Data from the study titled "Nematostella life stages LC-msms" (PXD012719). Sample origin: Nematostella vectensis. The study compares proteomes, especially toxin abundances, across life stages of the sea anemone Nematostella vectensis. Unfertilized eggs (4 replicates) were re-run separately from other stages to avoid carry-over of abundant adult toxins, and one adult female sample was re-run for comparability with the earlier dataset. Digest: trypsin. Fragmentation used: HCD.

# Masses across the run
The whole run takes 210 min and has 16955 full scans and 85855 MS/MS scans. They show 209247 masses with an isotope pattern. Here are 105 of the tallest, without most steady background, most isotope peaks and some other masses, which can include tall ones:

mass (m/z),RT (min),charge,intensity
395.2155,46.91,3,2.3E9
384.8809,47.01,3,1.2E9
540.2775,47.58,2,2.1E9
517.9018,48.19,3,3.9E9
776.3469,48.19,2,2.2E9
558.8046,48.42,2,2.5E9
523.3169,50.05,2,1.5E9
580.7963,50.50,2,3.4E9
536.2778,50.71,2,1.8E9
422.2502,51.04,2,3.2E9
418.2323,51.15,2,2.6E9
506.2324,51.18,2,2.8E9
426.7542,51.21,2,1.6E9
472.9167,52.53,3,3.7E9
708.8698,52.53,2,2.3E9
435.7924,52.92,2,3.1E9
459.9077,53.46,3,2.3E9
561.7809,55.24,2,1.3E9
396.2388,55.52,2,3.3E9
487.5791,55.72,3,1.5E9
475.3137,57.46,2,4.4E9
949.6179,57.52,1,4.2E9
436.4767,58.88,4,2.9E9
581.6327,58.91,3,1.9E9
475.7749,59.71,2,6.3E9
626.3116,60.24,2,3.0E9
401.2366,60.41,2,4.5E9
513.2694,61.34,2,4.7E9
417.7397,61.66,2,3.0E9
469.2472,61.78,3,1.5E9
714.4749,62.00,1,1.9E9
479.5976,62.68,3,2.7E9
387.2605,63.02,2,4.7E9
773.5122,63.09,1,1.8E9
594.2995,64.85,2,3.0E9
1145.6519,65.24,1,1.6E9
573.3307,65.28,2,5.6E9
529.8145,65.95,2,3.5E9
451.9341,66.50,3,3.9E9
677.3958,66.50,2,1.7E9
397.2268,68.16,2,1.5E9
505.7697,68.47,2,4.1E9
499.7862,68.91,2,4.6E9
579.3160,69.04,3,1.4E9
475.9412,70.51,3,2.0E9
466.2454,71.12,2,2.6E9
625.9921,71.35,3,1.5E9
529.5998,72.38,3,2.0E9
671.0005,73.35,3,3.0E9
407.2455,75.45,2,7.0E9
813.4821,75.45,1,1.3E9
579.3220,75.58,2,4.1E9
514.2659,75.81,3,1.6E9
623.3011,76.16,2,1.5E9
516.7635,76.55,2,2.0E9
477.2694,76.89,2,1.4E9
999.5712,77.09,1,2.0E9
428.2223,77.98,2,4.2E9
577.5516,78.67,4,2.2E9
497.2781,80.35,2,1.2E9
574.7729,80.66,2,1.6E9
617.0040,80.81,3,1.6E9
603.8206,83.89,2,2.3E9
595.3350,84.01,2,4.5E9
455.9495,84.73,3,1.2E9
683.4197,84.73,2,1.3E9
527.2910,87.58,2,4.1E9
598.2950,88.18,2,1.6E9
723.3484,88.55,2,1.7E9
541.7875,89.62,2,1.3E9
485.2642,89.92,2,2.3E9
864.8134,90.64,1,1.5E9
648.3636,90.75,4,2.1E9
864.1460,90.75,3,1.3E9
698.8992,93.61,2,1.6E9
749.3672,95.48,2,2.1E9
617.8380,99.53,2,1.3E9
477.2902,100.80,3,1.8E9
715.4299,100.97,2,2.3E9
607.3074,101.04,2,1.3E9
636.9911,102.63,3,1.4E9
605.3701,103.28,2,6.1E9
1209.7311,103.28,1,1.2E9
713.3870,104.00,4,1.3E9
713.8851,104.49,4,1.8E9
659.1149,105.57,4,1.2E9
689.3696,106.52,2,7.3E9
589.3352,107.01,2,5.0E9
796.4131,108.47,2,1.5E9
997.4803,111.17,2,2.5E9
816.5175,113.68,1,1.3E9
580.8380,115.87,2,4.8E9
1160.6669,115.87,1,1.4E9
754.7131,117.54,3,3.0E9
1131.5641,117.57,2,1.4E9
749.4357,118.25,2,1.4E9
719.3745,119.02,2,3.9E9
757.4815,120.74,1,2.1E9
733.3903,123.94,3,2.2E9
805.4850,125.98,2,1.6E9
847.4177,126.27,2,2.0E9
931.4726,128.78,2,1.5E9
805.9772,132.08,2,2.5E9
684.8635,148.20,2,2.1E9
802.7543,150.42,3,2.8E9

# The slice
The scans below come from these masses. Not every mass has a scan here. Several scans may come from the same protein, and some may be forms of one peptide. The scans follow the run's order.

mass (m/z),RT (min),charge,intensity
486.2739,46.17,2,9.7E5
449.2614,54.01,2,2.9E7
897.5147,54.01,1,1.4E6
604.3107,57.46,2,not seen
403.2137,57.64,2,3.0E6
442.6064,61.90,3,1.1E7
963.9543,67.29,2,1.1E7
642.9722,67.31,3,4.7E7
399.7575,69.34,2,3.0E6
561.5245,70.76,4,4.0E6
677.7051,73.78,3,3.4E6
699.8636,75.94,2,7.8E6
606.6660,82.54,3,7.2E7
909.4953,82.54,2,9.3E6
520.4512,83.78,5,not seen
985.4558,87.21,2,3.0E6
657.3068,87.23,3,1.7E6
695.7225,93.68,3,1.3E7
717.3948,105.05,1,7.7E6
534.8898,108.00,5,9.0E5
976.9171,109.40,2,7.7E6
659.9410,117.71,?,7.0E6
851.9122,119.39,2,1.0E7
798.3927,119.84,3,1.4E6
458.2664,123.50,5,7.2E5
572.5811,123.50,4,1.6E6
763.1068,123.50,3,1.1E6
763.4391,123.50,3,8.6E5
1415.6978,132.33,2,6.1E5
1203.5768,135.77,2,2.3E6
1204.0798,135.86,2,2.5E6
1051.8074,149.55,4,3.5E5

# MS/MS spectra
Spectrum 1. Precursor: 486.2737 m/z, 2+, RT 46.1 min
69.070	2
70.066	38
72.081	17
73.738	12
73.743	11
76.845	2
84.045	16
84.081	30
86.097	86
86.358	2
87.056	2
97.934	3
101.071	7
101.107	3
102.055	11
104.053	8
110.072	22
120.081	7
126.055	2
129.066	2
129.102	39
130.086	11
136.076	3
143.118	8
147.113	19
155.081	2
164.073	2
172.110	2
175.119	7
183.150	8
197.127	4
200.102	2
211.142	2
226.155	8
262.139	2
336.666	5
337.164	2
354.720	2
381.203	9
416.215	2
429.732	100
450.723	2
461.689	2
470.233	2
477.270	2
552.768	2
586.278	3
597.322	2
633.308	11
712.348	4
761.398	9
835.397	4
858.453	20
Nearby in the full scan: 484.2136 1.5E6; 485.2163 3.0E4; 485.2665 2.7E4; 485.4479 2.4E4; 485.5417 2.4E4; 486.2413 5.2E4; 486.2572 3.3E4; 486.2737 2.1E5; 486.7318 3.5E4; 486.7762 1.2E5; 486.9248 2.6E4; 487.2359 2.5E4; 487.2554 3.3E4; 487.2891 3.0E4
ID: IPKEELDK (99%)
Protein: FAS1 domain-containing protein (NEMVEDRAFT_v1g170371, A7SGF7)
Explained peaks: y1 (147.113), y2 (262.139), y5 (633.308), y6 (761.398), y6++ (381.203), y7 (858.453), y7++ (429.732), b2 (211.142), b5 (597.322), y1-H2O (129.102), y1-NH3 (130.086), a2 (183.150), p-H2O++ (477.270), int PK (226.155), int PKEELD (712.348), Imm-P (70.066), Imm-E-H2O (84.045), Imm-K-NH3 (84.081), Imm-L/I (86.097), Imm-K (101.107), Imm-E (102.055)

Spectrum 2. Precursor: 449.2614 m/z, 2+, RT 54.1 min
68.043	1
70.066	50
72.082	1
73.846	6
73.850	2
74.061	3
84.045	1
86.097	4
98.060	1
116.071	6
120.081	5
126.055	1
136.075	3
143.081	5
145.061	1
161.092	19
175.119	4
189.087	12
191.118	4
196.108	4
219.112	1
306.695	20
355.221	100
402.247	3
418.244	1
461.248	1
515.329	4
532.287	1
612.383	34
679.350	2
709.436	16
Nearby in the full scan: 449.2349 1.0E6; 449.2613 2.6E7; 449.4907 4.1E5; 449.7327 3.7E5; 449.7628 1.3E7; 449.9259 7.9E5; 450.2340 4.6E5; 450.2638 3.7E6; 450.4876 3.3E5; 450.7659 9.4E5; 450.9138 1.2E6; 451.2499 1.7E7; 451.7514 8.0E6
ID: TSPPLNIR (99%)
Protein: FAS1 domain-containing protein (NEMVEDRAFT_v1g170371, A7SGF7)
Explained peaks: y1 (175.119), y3 (402.247), y4 (515.329), y5 (612.383), y5++ (306.695), y6 (709.436), y6++ (355.221), b2 (189.087), a1 (74.061), a2 (161.092), Imm-P (70.066), Imm-L/I (86.097)

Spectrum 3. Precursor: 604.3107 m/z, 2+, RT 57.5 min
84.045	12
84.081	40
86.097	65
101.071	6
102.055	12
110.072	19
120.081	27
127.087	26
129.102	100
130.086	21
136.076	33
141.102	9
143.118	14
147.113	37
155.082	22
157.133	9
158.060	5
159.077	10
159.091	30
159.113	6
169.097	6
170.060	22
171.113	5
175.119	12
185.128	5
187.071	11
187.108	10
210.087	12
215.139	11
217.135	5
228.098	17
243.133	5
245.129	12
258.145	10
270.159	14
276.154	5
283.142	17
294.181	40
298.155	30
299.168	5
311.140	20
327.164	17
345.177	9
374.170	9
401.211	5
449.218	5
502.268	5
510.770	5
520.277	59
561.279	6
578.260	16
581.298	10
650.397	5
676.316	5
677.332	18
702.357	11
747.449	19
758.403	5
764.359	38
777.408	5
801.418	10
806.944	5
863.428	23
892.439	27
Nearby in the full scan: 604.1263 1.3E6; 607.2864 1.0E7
ID: WKDSAVPFEK isolated at M+1 (99%)
Protein: Transmembrane 9 superfamily member (NEMVEDRAFT_v1g188125, A7SCC5)
Explained peaks: y1 (147.113), y2 (276.154), y4 (520.277), y7 (777.408), y8 (892.439), y9++ (510.770), y1-H2O (129.102), y1-NH3 (130.086), y2-H2O (258.145), y4-H2O (502.268), b2-NH3 (298.155), int PFE (374.170), Imm-E-H2O (84.045), Imm-K-NH3 (84.081), Imm-E (102.055), Imm-F (120.081), Imm-W (159.091)

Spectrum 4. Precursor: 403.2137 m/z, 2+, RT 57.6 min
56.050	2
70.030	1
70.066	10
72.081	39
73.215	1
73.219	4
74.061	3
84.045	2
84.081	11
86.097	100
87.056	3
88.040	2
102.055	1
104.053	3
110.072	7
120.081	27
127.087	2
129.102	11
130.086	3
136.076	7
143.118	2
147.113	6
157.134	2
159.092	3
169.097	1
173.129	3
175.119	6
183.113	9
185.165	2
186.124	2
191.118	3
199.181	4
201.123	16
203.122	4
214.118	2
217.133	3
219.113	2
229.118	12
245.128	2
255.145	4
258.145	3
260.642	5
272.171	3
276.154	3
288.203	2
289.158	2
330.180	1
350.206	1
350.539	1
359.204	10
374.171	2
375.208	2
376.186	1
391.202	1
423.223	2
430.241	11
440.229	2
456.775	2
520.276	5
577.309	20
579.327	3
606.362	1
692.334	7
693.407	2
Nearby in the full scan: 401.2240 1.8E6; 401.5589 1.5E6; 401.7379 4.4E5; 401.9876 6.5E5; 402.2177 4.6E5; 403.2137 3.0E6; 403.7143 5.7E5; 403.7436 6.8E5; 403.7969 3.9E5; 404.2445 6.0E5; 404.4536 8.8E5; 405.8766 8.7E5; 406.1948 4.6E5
ID: LDFASPR (99%)
Protein: Serine/arginine-rich splicing factor 2 (NEMVEDRAFT_v1g244349, A7SCR4)
Explained peaks: y1 (175.119), y2 (272.171), y3 (359.204), y4 (430.241), y5 (577.309), y5++ (289.158), y6 (692.334), b2 (229.118), b3 (376.186), y2-NH3 (255.145), a2 (201.123), int FA-CO (191.118), int FA (219.113), Imm-P (70.066), Imm-L/I (86.097), Imm-D (88.040), Imm-F (120.081)

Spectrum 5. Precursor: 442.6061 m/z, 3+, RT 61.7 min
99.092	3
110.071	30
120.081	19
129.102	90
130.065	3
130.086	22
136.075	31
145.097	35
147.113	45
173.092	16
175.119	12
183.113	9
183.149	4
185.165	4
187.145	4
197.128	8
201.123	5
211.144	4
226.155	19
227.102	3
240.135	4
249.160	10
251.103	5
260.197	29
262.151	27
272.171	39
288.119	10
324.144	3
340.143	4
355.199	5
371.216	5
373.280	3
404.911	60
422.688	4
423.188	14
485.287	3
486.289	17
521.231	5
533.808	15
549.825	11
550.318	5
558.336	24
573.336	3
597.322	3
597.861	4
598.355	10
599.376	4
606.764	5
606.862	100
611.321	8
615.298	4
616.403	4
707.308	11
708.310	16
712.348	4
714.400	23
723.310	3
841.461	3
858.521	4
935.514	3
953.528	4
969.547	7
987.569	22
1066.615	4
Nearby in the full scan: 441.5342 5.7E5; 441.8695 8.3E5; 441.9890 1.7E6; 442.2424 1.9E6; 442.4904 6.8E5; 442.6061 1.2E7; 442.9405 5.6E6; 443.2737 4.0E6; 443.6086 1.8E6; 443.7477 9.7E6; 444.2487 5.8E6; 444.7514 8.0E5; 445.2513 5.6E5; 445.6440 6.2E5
Against scan 1, this peptide measures about 354.26 Da heavier. Recurring here: scan 1's b2, b5 and y1. Shifted by that mass, divided by the ion's charge: scan 1's y2 to 616.403 (y5 here), y5 to 987.569 (y8 here), y6++ to 558.336 (y9++ here), y7++ to 606.862 (y10++ here).
ID: IPKEELDKILK (99%)
Protein: FAS1 domain-containing protein (NEMVEDRAFT_v1g170371, A7SGF7)
Explained peaks: y1 (147.113), y2 (260.197), y3 (373.280), y3++ (187.145), y5 (616.403), y7 (858.521), y8 (987.569), y9++ (558.336), y10++ (606.862), y10+++ (404.911), b2 (211.144), b5 (597.322), b8 (953.528), b9 (1066.615), b9++ (533.808), y1-H2O (129.102), y1-NH3 (130.086), y5-NH3 (599.376), y8-H2O++ (485.287), y9-NH3++ (549.825), y10-H2O++ (597.861), y10-NH3++ (598.355), b8-H2O (935.514), a2 (183.149), int PKE (355.199), int PKEELD (712.348)

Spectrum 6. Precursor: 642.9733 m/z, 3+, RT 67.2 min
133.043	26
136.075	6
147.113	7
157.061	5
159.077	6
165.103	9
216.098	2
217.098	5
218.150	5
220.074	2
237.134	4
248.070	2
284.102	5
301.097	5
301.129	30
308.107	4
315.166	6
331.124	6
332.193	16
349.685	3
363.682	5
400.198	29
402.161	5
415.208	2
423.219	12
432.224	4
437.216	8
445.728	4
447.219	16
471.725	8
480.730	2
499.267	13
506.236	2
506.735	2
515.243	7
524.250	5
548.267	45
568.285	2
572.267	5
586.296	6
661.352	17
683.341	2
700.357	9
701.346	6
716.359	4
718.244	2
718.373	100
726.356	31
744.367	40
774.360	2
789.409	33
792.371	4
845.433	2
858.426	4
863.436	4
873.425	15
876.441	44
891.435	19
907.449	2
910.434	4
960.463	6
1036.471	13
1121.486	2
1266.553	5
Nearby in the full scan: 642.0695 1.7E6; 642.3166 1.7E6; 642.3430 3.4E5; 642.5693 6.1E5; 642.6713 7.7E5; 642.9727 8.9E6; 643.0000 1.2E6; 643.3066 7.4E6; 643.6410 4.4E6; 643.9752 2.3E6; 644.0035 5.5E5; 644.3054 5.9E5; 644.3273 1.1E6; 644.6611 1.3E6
ID: YHVVSGTFC[+57.0215]SAGLTDNAK (99%)
Protein: FAS1 domain-containing protein (NEMVEDRAFT_v1g170371, A7SGF7)
Explained peaks: y1 (147.113), y2 (218.150), y3 (332.193), y4 (447.219), y5 (548.267), y6 (661.352), y7 (718.373), y8 (789.409), y9 (876.441), y10 (1036.471), b2 (301.129), b3 (400.198), b4 (499.267), b5 (586.296), b7 (744.367), b8 (891.435), b12 (1266.553), y3-NH3 (315.166), y7-H2O (700.357), y7-NH3 (701.346), y9-H2O (858.426), b5-H2O (568.285), b7-H2O (726.356), b7-H2O++ (363.682), b8-H2O (873.425), b8-H2O++ (437.216), a8 (863.436), int GT (159.077), int SAG (216.098), int C[+57.0215]S-CO (220.074), int HV (237.134), int C[+57.0215]S (248.070), int FC[+57.0215] (308.107), int TDN (331.124), int TDNA (402.161), Imm-C(cam) (133.043), Imm-Y (136.075)

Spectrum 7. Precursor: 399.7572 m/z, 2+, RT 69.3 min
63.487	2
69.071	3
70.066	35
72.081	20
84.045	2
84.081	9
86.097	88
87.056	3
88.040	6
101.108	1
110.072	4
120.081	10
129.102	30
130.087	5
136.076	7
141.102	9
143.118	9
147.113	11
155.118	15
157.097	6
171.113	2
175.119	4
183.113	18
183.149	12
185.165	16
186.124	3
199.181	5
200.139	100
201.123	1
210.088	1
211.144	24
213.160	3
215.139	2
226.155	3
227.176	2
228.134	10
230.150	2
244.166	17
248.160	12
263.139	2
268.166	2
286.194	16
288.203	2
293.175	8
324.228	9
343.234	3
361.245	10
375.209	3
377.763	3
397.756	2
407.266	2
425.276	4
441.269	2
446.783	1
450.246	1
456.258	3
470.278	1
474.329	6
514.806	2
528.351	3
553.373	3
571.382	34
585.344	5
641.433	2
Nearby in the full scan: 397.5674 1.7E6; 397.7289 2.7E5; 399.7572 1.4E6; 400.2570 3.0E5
ID: NIPLLTK (95%)
Protein: FAS1 domain-containing protein (NEMVEDRAFT_v1g170371, A7SGF7)
Explained peaks: y1 (147.113), y2 (248.160), y3 (361.245), y4 (474.329), y5 (571.382), y5++ (286.194), b2 (228.134), y1-H2O (129.102), y1-NH3 (130.087), y2-H2O (230.150), y3-H2O (343.234), y5-H2O (553.373), a1 (87.056), a2 (200.139), int IP-CO (183.149), int LL-CO (199.181), int IP (211.144), int LT (215.139), int LL (227.176), int IPL (324.228), int PLLT (425.276), Imm-P (70.066), Imm-K-NH3 (84.081), Imm-L/I (86.097), Imm-K (101.108)

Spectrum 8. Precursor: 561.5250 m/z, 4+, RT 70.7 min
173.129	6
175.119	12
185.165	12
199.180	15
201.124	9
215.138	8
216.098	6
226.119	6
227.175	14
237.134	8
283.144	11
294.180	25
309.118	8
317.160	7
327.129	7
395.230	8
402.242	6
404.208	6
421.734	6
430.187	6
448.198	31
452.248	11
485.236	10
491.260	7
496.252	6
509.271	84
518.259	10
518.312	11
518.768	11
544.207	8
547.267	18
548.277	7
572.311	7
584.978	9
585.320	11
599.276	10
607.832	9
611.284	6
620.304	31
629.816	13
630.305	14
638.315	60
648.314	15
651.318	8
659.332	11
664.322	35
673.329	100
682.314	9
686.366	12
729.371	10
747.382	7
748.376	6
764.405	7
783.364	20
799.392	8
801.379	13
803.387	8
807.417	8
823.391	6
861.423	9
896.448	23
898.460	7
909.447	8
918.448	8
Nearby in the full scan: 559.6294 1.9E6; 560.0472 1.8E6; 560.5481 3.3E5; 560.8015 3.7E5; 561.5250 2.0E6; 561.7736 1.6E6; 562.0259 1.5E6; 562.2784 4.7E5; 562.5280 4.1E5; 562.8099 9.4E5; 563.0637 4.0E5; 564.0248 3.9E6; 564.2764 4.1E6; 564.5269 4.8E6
ID: YFHVTVNGPKDSPYEGGTFK (99%)
Protein: UBC core domain-containing protein (NEMVEDRAFT_v1g137658, A7S6Q0)
Explained peaks: y2 (294.180), y3 (395.230), y4 (452.248), y5 (509.271), y6 (638.315), y7 (801.379), b3 (448.198), b4 (547.267), b5 (648.314), b6 (747.382), b7 (861.423), b8 (918.448), b11++ (629.816), b12++ (673.329), b14++ (803.387), y5-H2O (491.260), y6-H2O (620.304), y7-H2O (783.364), b3-H2O (430.187), b5-H2O (630.305), b6-H2O (729.371), b12-H2O++ (664.322), a2 (283.144), int VT-CO (173.129), int VT (201.124), int GGT (216.098), int HV (237.134)

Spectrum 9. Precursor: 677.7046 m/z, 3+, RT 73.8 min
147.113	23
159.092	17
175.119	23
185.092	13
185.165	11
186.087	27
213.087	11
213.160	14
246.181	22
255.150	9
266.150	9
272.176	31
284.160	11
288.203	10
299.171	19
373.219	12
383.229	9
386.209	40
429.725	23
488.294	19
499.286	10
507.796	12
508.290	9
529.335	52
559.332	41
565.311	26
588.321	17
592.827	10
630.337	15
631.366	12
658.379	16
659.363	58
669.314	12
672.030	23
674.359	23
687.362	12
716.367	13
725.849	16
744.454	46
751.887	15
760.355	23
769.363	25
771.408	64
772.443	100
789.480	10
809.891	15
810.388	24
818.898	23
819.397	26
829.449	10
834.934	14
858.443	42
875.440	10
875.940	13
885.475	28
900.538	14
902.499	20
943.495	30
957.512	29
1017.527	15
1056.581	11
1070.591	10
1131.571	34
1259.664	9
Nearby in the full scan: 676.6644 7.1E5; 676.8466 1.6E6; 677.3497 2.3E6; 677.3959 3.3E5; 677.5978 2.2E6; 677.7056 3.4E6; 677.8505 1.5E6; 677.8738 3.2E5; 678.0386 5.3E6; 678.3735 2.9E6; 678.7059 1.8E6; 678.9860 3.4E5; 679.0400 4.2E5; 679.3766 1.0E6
ID: GRVFAGAIKNDMLEPSVVK (99%)
Protein: FAS1 domain-containing protein (NEMVEDRAFT_v1g170371, A7SGF7)
Explained peaks: y1 (147.113), y2 (246.181), y5 (529.335), y6 (658.379), y8 (902.499), y9 (1017.527), y10 (1131.571), y11 (1259.664), y11++ (630.337), b6 (588.321), b7 (659.363), b8 (772.443), b9 (900.538), b10++ (507.796), b11++ (565.311), b13++ (687.362), b14++ (751.887), y8-NH3 (885.475), b10-NH3++ (499.286), b16-H2O++ (834.934), a7 (631.366), a8 (744.454), p-NH3+++ (672.030), int PSV-H2O (266.150), int PSV (284.160), int PSVV (383.229)

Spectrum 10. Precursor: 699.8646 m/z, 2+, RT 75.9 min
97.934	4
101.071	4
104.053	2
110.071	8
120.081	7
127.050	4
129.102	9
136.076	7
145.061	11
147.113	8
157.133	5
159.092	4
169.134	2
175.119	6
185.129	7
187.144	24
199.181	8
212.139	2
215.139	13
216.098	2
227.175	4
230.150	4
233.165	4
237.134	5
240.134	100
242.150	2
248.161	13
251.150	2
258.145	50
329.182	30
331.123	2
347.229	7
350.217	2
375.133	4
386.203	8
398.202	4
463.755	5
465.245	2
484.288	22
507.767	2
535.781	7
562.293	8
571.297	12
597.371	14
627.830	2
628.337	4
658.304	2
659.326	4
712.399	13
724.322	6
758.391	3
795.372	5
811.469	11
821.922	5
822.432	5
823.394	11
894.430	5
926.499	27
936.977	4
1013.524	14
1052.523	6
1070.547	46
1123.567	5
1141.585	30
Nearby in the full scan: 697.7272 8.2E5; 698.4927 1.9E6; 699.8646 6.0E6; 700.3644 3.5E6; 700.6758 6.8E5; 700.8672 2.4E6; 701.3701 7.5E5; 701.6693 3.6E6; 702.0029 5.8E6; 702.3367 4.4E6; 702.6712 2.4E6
ID: [+43.0058]-TLAGSDVDIHVTK (85%)
Protein: FAS1 domain-containing protein (NEMVEDRAFT_v1g170371, A7SGF7)
Explained peaks: y1 (147.113), y2 (248.161), y3 (347.229), y4 (484.288), y5 (597.371), y6 (712.399), y7 (811.469), y8 (926.499), y8++ (463.755), y9 (1013.524), y10 (1070.547), y10++ (535.781), y11 (1141.585), y11++ (571.297), b1 (145.061), b2 (258.145), b3 (329.182), b4 (386.203), y1-H2O (129.102), y11-H2O (1123.567), y11-H2O++ (562.293), b2-H2O (240.134), a2 (230.150), int LA-CO (157.133), int LA (185.129), int AGS (216.098), int HV (237.134), int LAG (242.150), int IH (251.150), int AGSD (331.123), int IHV (350.217), int VDIH (465.245), Imm-H (110.071)

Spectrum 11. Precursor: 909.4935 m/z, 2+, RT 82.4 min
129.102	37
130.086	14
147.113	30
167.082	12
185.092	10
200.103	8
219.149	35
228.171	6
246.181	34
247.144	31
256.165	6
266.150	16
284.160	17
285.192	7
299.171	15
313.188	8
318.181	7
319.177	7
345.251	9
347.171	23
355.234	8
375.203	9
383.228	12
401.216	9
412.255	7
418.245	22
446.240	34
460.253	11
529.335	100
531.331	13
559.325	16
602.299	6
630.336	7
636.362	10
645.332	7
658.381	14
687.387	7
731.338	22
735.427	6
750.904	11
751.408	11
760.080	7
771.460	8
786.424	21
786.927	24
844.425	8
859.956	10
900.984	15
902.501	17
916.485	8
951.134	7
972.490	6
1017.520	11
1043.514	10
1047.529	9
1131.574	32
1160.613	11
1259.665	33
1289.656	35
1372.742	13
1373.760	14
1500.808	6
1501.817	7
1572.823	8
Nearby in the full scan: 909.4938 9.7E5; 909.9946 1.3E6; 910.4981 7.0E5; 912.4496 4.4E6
Against scan 9, the neutral mass is about 213.12 Da lighter. Recurring here: that scan's y2, y5, y6, y8, y9, y10, y11 and y11++. Moved by the same mass, divided by the ion's charge: scan 9's b6 to 375.203 (b4 here), b7 to 446.240 (b5 here), b8 to 559.325 (b6 here), b14++ to 645.332 (b12++ here).
ID: VFAGAIKNDMLEPSVVK (99%)
Protein: FAS1 domain-containing protein (NEMVEDRAFT_v1g170371, A7SGF7)
Explained peaks: y1 (147.113), y2 (246.181), y3 (345.251), y5 (529.335), y6 (658.381), y7 (771.460), y8 (902.501), y9 (1017.520), y10 (1131.574), y11 (1259.665), y11++ (630.336), y12 (1372.742), y14 (1500.808), y14++ (750.904), y15++ (786.424), y16++ (859.956), b2 (247.144), b3 (318.181), b4 (375.203), b5 (446.240), b6 (559.325), b9 (916.485), b10 (1047.529), b11 (1160.613), b12 (1289.656), b12++ (645.332), b15 (1572.823), y1-H2O (129.102), y1-NH3 (130.086), y2-H2O (228.171), a2 (219.149), a5 (418.245), a6 (531.331), p-NH3++ (900.984), int PS-H2O (167.082), int PS (185.092), int AGA (200.103), int PSV-H2O (266.150), int PSV (284.160), int AGAI (313.188), int FAGA (347.171), int PSVV (383.228), y14++ iso1 (751.408), y15++ iso1 (786.927), y14 iso1 (1501.817)

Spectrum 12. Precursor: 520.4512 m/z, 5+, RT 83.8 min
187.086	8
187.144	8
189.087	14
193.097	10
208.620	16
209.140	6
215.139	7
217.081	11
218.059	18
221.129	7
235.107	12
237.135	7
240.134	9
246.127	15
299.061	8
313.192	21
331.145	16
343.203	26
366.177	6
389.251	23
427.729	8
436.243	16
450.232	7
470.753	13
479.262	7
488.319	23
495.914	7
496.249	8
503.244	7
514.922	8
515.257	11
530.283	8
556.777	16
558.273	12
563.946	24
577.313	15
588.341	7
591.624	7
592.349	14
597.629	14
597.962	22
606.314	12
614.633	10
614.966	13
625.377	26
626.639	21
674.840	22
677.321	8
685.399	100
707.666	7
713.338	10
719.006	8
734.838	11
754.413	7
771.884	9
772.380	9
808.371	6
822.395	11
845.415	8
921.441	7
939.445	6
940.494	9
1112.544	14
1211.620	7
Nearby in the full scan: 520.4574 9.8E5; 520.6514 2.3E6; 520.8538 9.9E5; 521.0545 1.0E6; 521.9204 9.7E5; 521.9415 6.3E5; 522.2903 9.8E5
ID: IGC[+57.0215]IGGYSTFGHHVGDWEHVTIR (99%)
Protein: Uncharacterized protein (NEMVEDRAFT_v1g56592, A7RN60)
Explained peaks: y3 (389.251), y4 (488.319), y5 (625.377), y5++ (313.192), y6 (754.413), y7 (940.494), y7++ (470.753), y9 (1112.544), y9++ (556.777), y10 (1211.620), y10++ (606.314), y11++ (674.840), y11+++ (450.232), y12+++ (495.914), y13++ (771.884), y13+++ (514.922), y14++ (845.415), y14+++ (563.946), y15+++ (597.629), y16++ (939.445), y16+++ (626.639), y19+++ (719.006), b3 (331.145), b6 (558.273), b8 (808.371), b14-H2O++ (734.838), int TI-CO (187.144), int ST (189.087), int HV-CO (209.140), int TI (215.139), int GC[+57.0215] (218.059), int HV (237.135), int EHV (366.177), y12+++ iso1 (496.249), y13+++ iso1 (515.257), y15+++ iso1 (597.962), y13++ iso1 (772.380)

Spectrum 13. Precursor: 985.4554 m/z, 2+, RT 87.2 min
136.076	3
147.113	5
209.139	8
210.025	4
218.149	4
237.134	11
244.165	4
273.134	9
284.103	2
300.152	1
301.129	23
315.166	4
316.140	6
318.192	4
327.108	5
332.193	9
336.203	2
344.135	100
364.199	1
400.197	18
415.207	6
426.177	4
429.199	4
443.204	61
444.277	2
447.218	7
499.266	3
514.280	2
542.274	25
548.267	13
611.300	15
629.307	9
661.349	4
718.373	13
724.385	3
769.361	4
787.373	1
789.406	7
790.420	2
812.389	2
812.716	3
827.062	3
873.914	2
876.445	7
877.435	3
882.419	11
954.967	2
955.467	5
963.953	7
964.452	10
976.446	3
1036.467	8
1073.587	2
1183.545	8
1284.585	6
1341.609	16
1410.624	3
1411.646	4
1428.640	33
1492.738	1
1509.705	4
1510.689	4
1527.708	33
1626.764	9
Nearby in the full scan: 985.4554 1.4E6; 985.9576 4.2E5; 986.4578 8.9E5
Against scan 6, this peptide measures about 43.00 Da heavier. Shared peaks include scan 6's y3, y4, y5, y6, y7, y8, y9 and y10. Shifted by that mass: scan 6's b2 to 344.135, b3 to 443.204, b4 to 542.274, b5 to 629.307, b7 to 787.373.
ID: [+43.0058]-YHVVSGTFC[+57.0215]SAGLTDNAK (90%)
Protein: FAS1 domain-containing protein (NEMVEDRAFT_v1g170371, A7SGF7)
Explained peaks: y1 (147.113), y2 (218.149), y3 (332.193), y4 (447.218), y5 (548.267), y6 (661.349), y7 (718.373), y8 (789.406), y9 (876.445), y10 (1036.467), y11 (1183.545), y12 (1284.585), y13 (1341.609), y14 (1428.640), y15 (1527.708), y16 (1626.764), y17++ (882.419), b2 (344.135), b3 (443.204), b4 (542.274), b5 (629.307), b7 (787.373), y3-NH3 (315.166), y14-H2O (1410.624), y15-H2O (1509.705), y15-NH3 (1510.689), y17-NH3++ (873.914), b5-H2O (611.300), b7-H2O (769.361), a2 (316.140), a3 (415.207), a4 (514.280), p-H2O++ (976.446), int HV-CO (209.139), int HV (237.134), int HVV (336.203), Imm-Y (136.076)

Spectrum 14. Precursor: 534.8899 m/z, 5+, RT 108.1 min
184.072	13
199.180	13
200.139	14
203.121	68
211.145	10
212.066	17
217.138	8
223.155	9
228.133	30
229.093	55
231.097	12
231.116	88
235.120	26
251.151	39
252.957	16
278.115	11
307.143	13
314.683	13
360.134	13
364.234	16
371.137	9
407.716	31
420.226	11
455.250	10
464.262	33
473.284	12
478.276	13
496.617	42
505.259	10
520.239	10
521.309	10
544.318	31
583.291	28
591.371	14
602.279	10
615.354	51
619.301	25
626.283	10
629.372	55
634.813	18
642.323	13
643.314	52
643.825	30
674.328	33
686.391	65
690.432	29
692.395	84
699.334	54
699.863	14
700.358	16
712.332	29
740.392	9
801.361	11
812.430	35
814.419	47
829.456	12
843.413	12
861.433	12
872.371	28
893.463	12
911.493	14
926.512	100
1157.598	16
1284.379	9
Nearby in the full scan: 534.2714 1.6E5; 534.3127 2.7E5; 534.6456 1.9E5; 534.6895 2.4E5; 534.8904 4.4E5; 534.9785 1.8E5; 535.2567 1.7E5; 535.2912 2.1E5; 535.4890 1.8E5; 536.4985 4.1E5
ID: VMLPPGHGPITGLINNMPHPFSTLK isolated at M+2 (90%)
Protein: FAS1 domain-containing protein (NEMVEDRAFT_v1g170371, A7SGF7)
Explained peaks: y6 (692.395), y7 (829.456), y8 (926.512), y11++ (643.314), y12++ (699.863), b2 (231.116), b12 (1157.598), y7-NH3 (812.430), y8-NH3++ (455.250), y11-NH3++ (634.813), b18-H2O++ (911.493), a2 (203.121), int NNM (360.134), y12++ iso1 (700.358)

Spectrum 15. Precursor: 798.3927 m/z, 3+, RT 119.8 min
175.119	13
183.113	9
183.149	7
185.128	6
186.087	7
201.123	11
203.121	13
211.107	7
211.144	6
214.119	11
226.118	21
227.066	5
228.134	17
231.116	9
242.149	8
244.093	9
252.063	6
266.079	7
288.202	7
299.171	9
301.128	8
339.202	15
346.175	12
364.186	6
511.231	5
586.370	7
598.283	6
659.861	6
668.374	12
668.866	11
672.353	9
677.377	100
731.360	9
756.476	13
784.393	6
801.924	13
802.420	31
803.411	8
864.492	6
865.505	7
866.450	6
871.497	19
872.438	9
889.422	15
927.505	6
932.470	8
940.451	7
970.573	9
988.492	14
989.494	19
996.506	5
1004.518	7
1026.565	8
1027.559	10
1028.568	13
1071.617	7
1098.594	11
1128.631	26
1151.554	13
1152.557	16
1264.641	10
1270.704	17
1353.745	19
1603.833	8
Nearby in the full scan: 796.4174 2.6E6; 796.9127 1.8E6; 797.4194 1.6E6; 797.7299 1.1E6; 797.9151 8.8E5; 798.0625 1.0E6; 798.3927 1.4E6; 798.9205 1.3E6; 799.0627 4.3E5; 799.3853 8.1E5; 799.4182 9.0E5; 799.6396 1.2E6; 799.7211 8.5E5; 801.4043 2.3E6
ID: LNWN[+0.9840]MEPLQLYVSAHNFGTR isolated at M+2 (50%); or LNWNMEPLQ[+0.9840]LYVSAHNFGTR isolated at M+2 (30%)
Protein: Uncharacterized protein (NEMVEDRAFT_v1g56592, A7RN60)
Explained peaks (top candidate): y1 (175.119), y6 (731.360), y8 (889.422), y9 (988.492), y10 (1151.554), y11 (1264.641), y14++ (801.924), y15++ (866.450), y17++ (989.494), b2 (228.134), y7-H2O (784.393), b2-NH3 (211.107), b4-H2O (511.231), y14++ iso1 (802.420), y10 iso1 (1152.557)

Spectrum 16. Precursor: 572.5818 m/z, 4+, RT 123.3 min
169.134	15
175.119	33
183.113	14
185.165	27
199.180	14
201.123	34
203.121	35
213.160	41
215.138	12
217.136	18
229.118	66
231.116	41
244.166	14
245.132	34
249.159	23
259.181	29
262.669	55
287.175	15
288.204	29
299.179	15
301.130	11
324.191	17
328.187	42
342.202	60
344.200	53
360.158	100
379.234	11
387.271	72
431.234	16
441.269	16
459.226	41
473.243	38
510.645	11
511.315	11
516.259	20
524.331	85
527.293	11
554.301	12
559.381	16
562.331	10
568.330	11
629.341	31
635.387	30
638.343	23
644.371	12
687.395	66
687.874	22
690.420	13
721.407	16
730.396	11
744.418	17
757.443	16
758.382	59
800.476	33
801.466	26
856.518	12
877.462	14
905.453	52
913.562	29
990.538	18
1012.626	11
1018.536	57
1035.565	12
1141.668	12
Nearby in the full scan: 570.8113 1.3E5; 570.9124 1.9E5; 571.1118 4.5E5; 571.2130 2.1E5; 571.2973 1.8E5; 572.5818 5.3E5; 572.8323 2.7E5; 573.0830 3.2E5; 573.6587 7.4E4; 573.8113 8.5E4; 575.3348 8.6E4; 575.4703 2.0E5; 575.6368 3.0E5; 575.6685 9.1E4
ID: LMRDIEFLKEVLLYHVIR (99%)
Protein: FAS1 domain-containing protein (NEMVEDRAFT_v1g170371, A7SGF7)
Explained peaks: y1 (175.119), y2 (288.204), y3 (387.271), y4 (524.331), y4++ (262.669), y5 (687.395), y5++ (344.200), y6 (800.476), y7 (913.562), y8 (1012.626), y9 (1141.668), y10++ (635.387), y12+++ (510.645), b2 (245.132), b3++ (201.123), b4 (516.259), b5 (629.341), b6 (758.382), b7 (905.453), b8 (1018.536), b10++ (638.343), b11++ (687.874), b12++ (744.418), y9-H2O++ (562.331), a2 (217.136), a6 (730.396), a7 (877.462), a8 (990.538), p-NH3++++ (568.330), int VL-CO (185.165), int VL (213.160), int DI (229.118), int YH (301.130), int EVL-H2O (324.191), int EVL (342.202)

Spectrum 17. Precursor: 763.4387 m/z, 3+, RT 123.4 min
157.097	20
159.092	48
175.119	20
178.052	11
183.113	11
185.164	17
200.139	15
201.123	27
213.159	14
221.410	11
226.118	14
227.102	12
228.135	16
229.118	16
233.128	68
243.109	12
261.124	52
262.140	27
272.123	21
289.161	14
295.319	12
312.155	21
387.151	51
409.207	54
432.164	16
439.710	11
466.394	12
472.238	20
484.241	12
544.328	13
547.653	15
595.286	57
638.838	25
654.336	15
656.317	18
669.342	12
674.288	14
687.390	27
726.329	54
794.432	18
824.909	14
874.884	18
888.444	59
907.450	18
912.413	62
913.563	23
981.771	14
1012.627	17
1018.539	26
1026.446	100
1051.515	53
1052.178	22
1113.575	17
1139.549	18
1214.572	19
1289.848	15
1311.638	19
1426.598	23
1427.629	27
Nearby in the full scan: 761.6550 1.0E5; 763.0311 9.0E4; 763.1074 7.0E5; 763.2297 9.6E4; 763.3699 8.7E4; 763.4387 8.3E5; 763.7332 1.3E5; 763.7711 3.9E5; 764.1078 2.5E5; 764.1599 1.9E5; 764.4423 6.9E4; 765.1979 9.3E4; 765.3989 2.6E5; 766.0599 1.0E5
ID: LMRDIEFLKEVLLYHVIR isolated at M+1 (70%)
Protein: FAS1 domain-containing protein (NEMVEDRAFT_v1g170371, A7SGF7), if the peptide is right
Explained peaks: y1 (175.119), y5 (687.390), y7 (913.563), y8 (1012.627), b3++ (201.123), b8 (1018.539)

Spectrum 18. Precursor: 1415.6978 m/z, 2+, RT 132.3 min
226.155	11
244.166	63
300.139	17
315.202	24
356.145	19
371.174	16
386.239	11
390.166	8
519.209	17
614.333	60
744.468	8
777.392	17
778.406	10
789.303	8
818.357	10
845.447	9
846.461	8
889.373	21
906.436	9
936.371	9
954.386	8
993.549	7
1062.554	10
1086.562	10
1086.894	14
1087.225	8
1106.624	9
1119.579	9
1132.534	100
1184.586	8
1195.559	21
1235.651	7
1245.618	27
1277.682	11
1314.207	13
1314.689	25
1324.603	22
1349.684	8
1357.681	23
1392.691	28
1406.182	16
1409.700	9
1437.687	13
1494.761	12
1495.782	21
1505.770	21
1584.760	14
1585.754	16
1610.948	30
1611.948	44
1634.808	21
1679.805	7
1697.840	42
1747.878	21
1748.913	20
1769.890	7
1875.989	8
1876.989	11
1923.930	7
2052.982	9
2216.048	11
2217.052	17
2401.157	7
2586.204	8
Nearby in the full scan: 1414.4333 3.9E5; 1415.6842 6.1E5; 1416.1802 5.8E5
ID: DSPYEGGTFKLELFLPEEYPMAAPK isolated at M+1 (99%)
Protein: UBC core domain-containing protein (NEMVEDRAFT_v1g137658, A7S6Q0)
Explained peaks: y2 (244.166), y3 (315.202), y4 (386.239), y6 (614.333), y7 (777.392), y8 (906.436), y10 (1132.534), y11 (1245.618), y12 (1392.691), y13 (1505.770), y14 (1634.808), y15 (1747.878), y16 (1875.989), y18++ (1062.554), y20++ (1119.579), y24++ (1357.681), b9 (954.386), b11 (1195.559), b12 (1324.603), b13 (1437.687), b14 (1584.760), b15 (1697.840), b17 (1923.930), b18 (2052.982), b19 (2216.048), b23 (2586.204), y2-H2O (226.155), b8-H2O (789.303), b9-H2O (936.371), a13 (1409.700), p-H2O++ (1406.182), int PMA (300.139), int PEE (356.145), int PMAA (371.174), int PYE (390.166), int PEEY (519.209), b14 iso1 (1585.754), y16 iso1 (1876.989), b19 iso1 (2217.052)

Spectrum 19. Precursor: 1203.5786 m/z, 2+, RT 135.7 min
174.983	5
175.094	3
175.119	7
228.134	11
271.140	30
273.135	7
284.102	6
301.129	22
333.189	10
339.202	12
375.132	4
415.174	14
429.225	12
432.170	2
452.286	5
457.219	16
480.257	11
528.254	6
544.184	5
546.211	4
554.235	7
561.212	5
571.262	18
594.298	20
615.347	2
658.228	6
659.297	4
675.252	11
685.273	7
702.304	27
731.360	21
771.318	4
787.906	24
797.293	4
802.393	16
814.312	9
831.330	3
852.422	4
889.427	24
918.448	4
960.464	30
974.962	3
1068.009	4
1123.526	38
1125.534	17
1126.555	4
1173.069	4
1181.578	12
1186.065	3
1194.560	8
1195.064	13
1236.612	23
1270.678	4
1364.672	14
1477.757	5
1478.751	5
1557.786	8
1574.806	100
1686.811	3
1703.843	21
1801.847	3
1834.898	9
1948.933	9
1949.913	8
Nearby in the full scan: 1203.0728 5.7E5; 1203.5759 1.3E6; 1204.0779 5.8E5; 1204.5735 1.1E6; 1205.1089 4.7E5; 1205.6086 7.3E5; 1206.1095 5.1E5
ID: LNWNM[+15.9949]EPLQLYVSAHNFGTR (80%); or LNWNMEP[+15.9949]LQLYVSAHNFGTR (10%)
The peaks do not settle the modification site.
Protein: Uncharacterized protein (NEMVEDRAFT_v1g56592, A7RN60)
Explained peaks (top candidate): y1 (175.119), y3 (333.189), y4 (480.257), y5 (594.298), y6 (731.360), y7 (802.393), y8 (889.427), b2 (228.134), b4 (528.254), p-NH3++ (1195.064)

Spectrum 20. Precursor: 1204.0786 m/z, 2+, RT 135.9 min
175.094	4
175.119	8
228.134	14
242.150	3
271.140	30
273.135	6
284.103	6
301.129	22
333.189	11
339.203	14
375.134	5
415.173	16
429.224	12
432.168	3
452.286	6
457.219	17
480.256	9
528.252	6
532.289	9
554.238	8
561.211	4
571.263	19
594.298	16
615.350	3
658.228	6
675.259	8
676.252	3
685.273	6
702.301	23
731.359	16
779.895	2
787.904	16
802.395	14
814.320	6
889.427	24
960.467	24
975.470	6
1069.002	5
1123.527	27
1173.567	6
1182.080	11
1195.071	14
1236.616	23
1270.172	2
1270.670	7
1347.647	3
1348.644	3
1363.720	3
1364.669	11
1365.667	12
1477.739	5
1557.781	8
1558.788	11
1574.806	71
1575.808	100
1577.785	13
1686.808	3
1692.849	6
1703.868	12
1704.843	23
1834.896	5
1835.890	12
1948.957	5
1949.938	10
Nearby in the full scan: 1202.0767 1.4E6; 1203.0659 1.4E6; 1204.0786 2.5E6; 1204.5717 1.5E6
ID: LNWNM[+15.9949]EPLQ[+0.9840]LYVSAHNFGTR (65%); or LNWNM[+15.9949]EPLQLYVSAHNFGTR isolated at M+1 (15%); or LNWN[+0.9840]M[+15.9949]EPLQLYVSAHNFGTR (10%)
The 1 Da shift has two readings: isotope or deamidation.
Protein: Uncharacterized protein (NEMVEDRAFT_v1g56592, A7RN60)
Explained peaks (top candidate): y1 (175.119), y3 (333.189), y4 (480.256), y5 (594.298), y6 (731.359), y7 (802.395), y8 (889.427), b2 (228.134), b4 (528.252), p-H2O++ (1195.071)

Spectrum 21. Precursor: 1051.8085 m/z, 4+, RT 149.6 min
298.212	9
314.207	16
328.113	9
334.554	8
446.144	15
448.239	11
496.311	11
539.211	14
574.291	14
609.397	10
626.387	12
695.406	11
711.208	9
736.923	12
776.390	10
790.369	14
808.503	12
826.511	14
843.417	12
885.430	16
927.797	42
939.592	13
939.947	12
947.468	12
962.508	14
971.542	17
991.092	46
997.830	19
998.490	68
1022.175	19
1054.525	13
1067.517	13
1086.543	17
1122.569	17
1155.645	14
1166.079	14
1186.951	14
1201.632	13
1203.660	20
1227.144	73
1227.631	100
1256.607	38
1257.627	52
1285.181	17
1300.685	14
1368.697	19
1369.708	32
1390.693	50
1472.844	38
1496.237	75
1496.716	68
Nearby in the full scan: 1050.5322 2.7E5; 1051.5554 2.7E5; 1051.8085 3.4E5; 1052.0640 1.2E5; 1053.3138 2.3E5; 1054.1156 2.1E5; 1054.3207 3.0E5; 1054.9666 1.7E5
ID: TVLLSIQALLSAPNPDDPLANDVAEQWKVNEVQAIETAK isolated at M+3 (60%)
Protein: UBC core domain-containing protein (NEMVEDRAFT_v1g137658, A7S6Q0), if the peptide is right
Explained peaks: y4 (448.239), y11 (1201.632), y19++ (1086.543), y22++ (1227.144), y25++ (1390.693), y27++ (1496.237), y27+++ (997.830), b3 (314.207), b8 (826.511), b9 (939.592), b5-H2O (496.311), b6-H2O (609.397), b8-H2O (808.503), int ALL (298.212), int PDD (328.113), int PNPDD (539.211)

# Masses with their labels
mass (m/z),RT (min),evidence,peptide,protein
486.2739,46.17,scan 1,IPKEELDK,FAS1 domain-containing protein (A7SGF7)
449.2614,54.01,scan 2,TSPPLNIR,FAS1 domain-containing protein (A7SGF7)
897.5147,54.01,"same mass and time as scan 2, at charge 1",TSPPLNIR,FAS1 domain-containing protein (A7SGF7)
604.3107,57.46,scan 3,WKDSAVPFEK isolated at M+1,Transmembrane 9 superfamily member (A7SCC5)
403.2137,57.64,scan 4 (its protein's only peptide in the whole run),LDFASPR,Serine/arginine-rich splicing factor 2 (A7SCR4) (rests on one peptide)
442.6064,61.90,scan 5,IPKEELDKILK,FAS1 domain-containing protein (A7SGF7)
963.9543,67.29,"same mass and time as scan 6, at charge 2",YHVVSGTFC[+57.0215]SAGLTDNAK,FAS1 domain-containing protein (A7SGF7)
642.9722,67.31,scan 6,YHVVSGTFC[+57.0215]SAGLTDNAK,FAS1 domain-containing protein (A7SGF7)
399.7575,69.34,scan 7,NIPLLTK,FAS1 domain-containing protein (A7SGF7)
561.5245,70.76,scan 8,YFHVTVNGPKDSPYEGGTFK,UBC core domain-containing protein (A7S6Q0)
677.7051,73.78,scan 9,GRVFAGAIKNDMLEPSVVK,FAS1 domain-containing protein (A7SGF7)
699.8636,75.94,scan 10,[+43.0058]-TLAGSDVDIHVTK,FAS1 domain-containing protein (A7SGF7)
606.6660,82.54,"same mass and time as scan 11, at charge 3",VFAGAIKNDMLEPSVVK,FAS1 domain-containing protein (A7SGF7)
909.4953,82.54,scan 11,VFAGAIKNDMLEPSVVK,FAS1 domain-containing protein (A7SGF7)
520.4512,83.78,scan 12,IGC[+57.0215]IGGYSTFGHHVGDWEHVTIR,Uncharacterized protein (A7RN60)
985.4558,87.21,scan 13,[+43.0058]-YHVVSGTFC[+57.0215]SAGLTDNAK,FAS1 domain-containing protein (A7SGF7)
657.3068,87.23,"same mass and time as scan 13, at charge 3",[+43.0058]-YHVVSGTFC[+57.0215]SAGLTDNAK,FAS1 domain-containing protein (A7SGF7)
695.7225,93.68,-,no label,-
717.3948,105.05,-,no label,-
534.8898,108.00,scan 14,VMLPPGHGPITGLINNMPHPFSTLK isolated at M+2,FAS1 domain-containing protein (A7SGF7)
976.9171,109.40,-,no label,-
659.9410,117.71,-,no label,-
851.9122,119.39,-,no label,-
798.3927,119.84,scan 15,LNWN[+0.9840]MEPLQLYVSAHNFGTR isolated at M+2 (uncertain),Uncharacterized protein (A7RN60)
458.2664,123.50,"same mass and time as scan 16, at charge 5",LMRDIEFLKEVLLYHVIR,FAS1 domain-containing protein (A7SGF7)
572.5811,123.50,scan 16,LMRDIEFLKEVLLYHVIR,FAS1 domain-containing protein (A7SGF7)
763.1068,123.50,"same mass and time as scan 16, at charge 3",LMRDIEFLKEVLLYHVIR,FAS1 domain-containing protein (A7SGF7)
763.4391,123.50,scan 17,LMRDIEFLKEVLLYHVIR isolated at M+1 (uncertain),"FAS1 domain-containing protein (A7SGF7), if the peptide is right"
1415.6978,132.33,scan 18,DSPYEGGTFKLELFLPEEYPMAAPK isolated at M+1,UBC core domain-containing protein (A7S6Q0)
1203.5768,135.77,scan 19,LNWNM[+15.9949]EPLQLYVSAHNFGTR (site uncertain),Uncharacterized protein (A7RN60)
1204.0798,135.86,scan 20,LNWNM[+15.9949]EPLQ[+0.9840]LYVSAHNFGTR (uncertain),Uncharacterized protein (A7RN60)
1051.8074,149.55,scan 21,TVLLSIQALLSAPNPDDPLANDVAEQWKVNEVQAIETAK isolated at M+3 (uncertain),"UBC core domain-containing protein (A7S6Q0), if the peptide is right"

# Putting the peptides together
- Scans 1, 2, 5, 6, 7, 9, 10, 11, 13, 14 and 16: 10 peptides of FAS1 domain-containing protein (NEMVEDRAFT_v1g170371, A7SGF7). These scans cover residues 27-71, 104-128, 159-176, 180-197 and 200-212 of its 249 residues. Scan 17 may belong here too.
- Scans 8 and 18: 2 peptides of UBC core domain-containing protein (NEMVEDRAFT_v1g137658, A7S6Q0). These scans cover residues 36-70 of its 153 residues. Scan 21 may belong here too.
- Scans 12, 15, 19 and 20: 2 peptides of Uncharacterized protein (NEMVEDRAFT_v1g56592, A7RN60). These scans cover residues 27-69 of its 140 residues.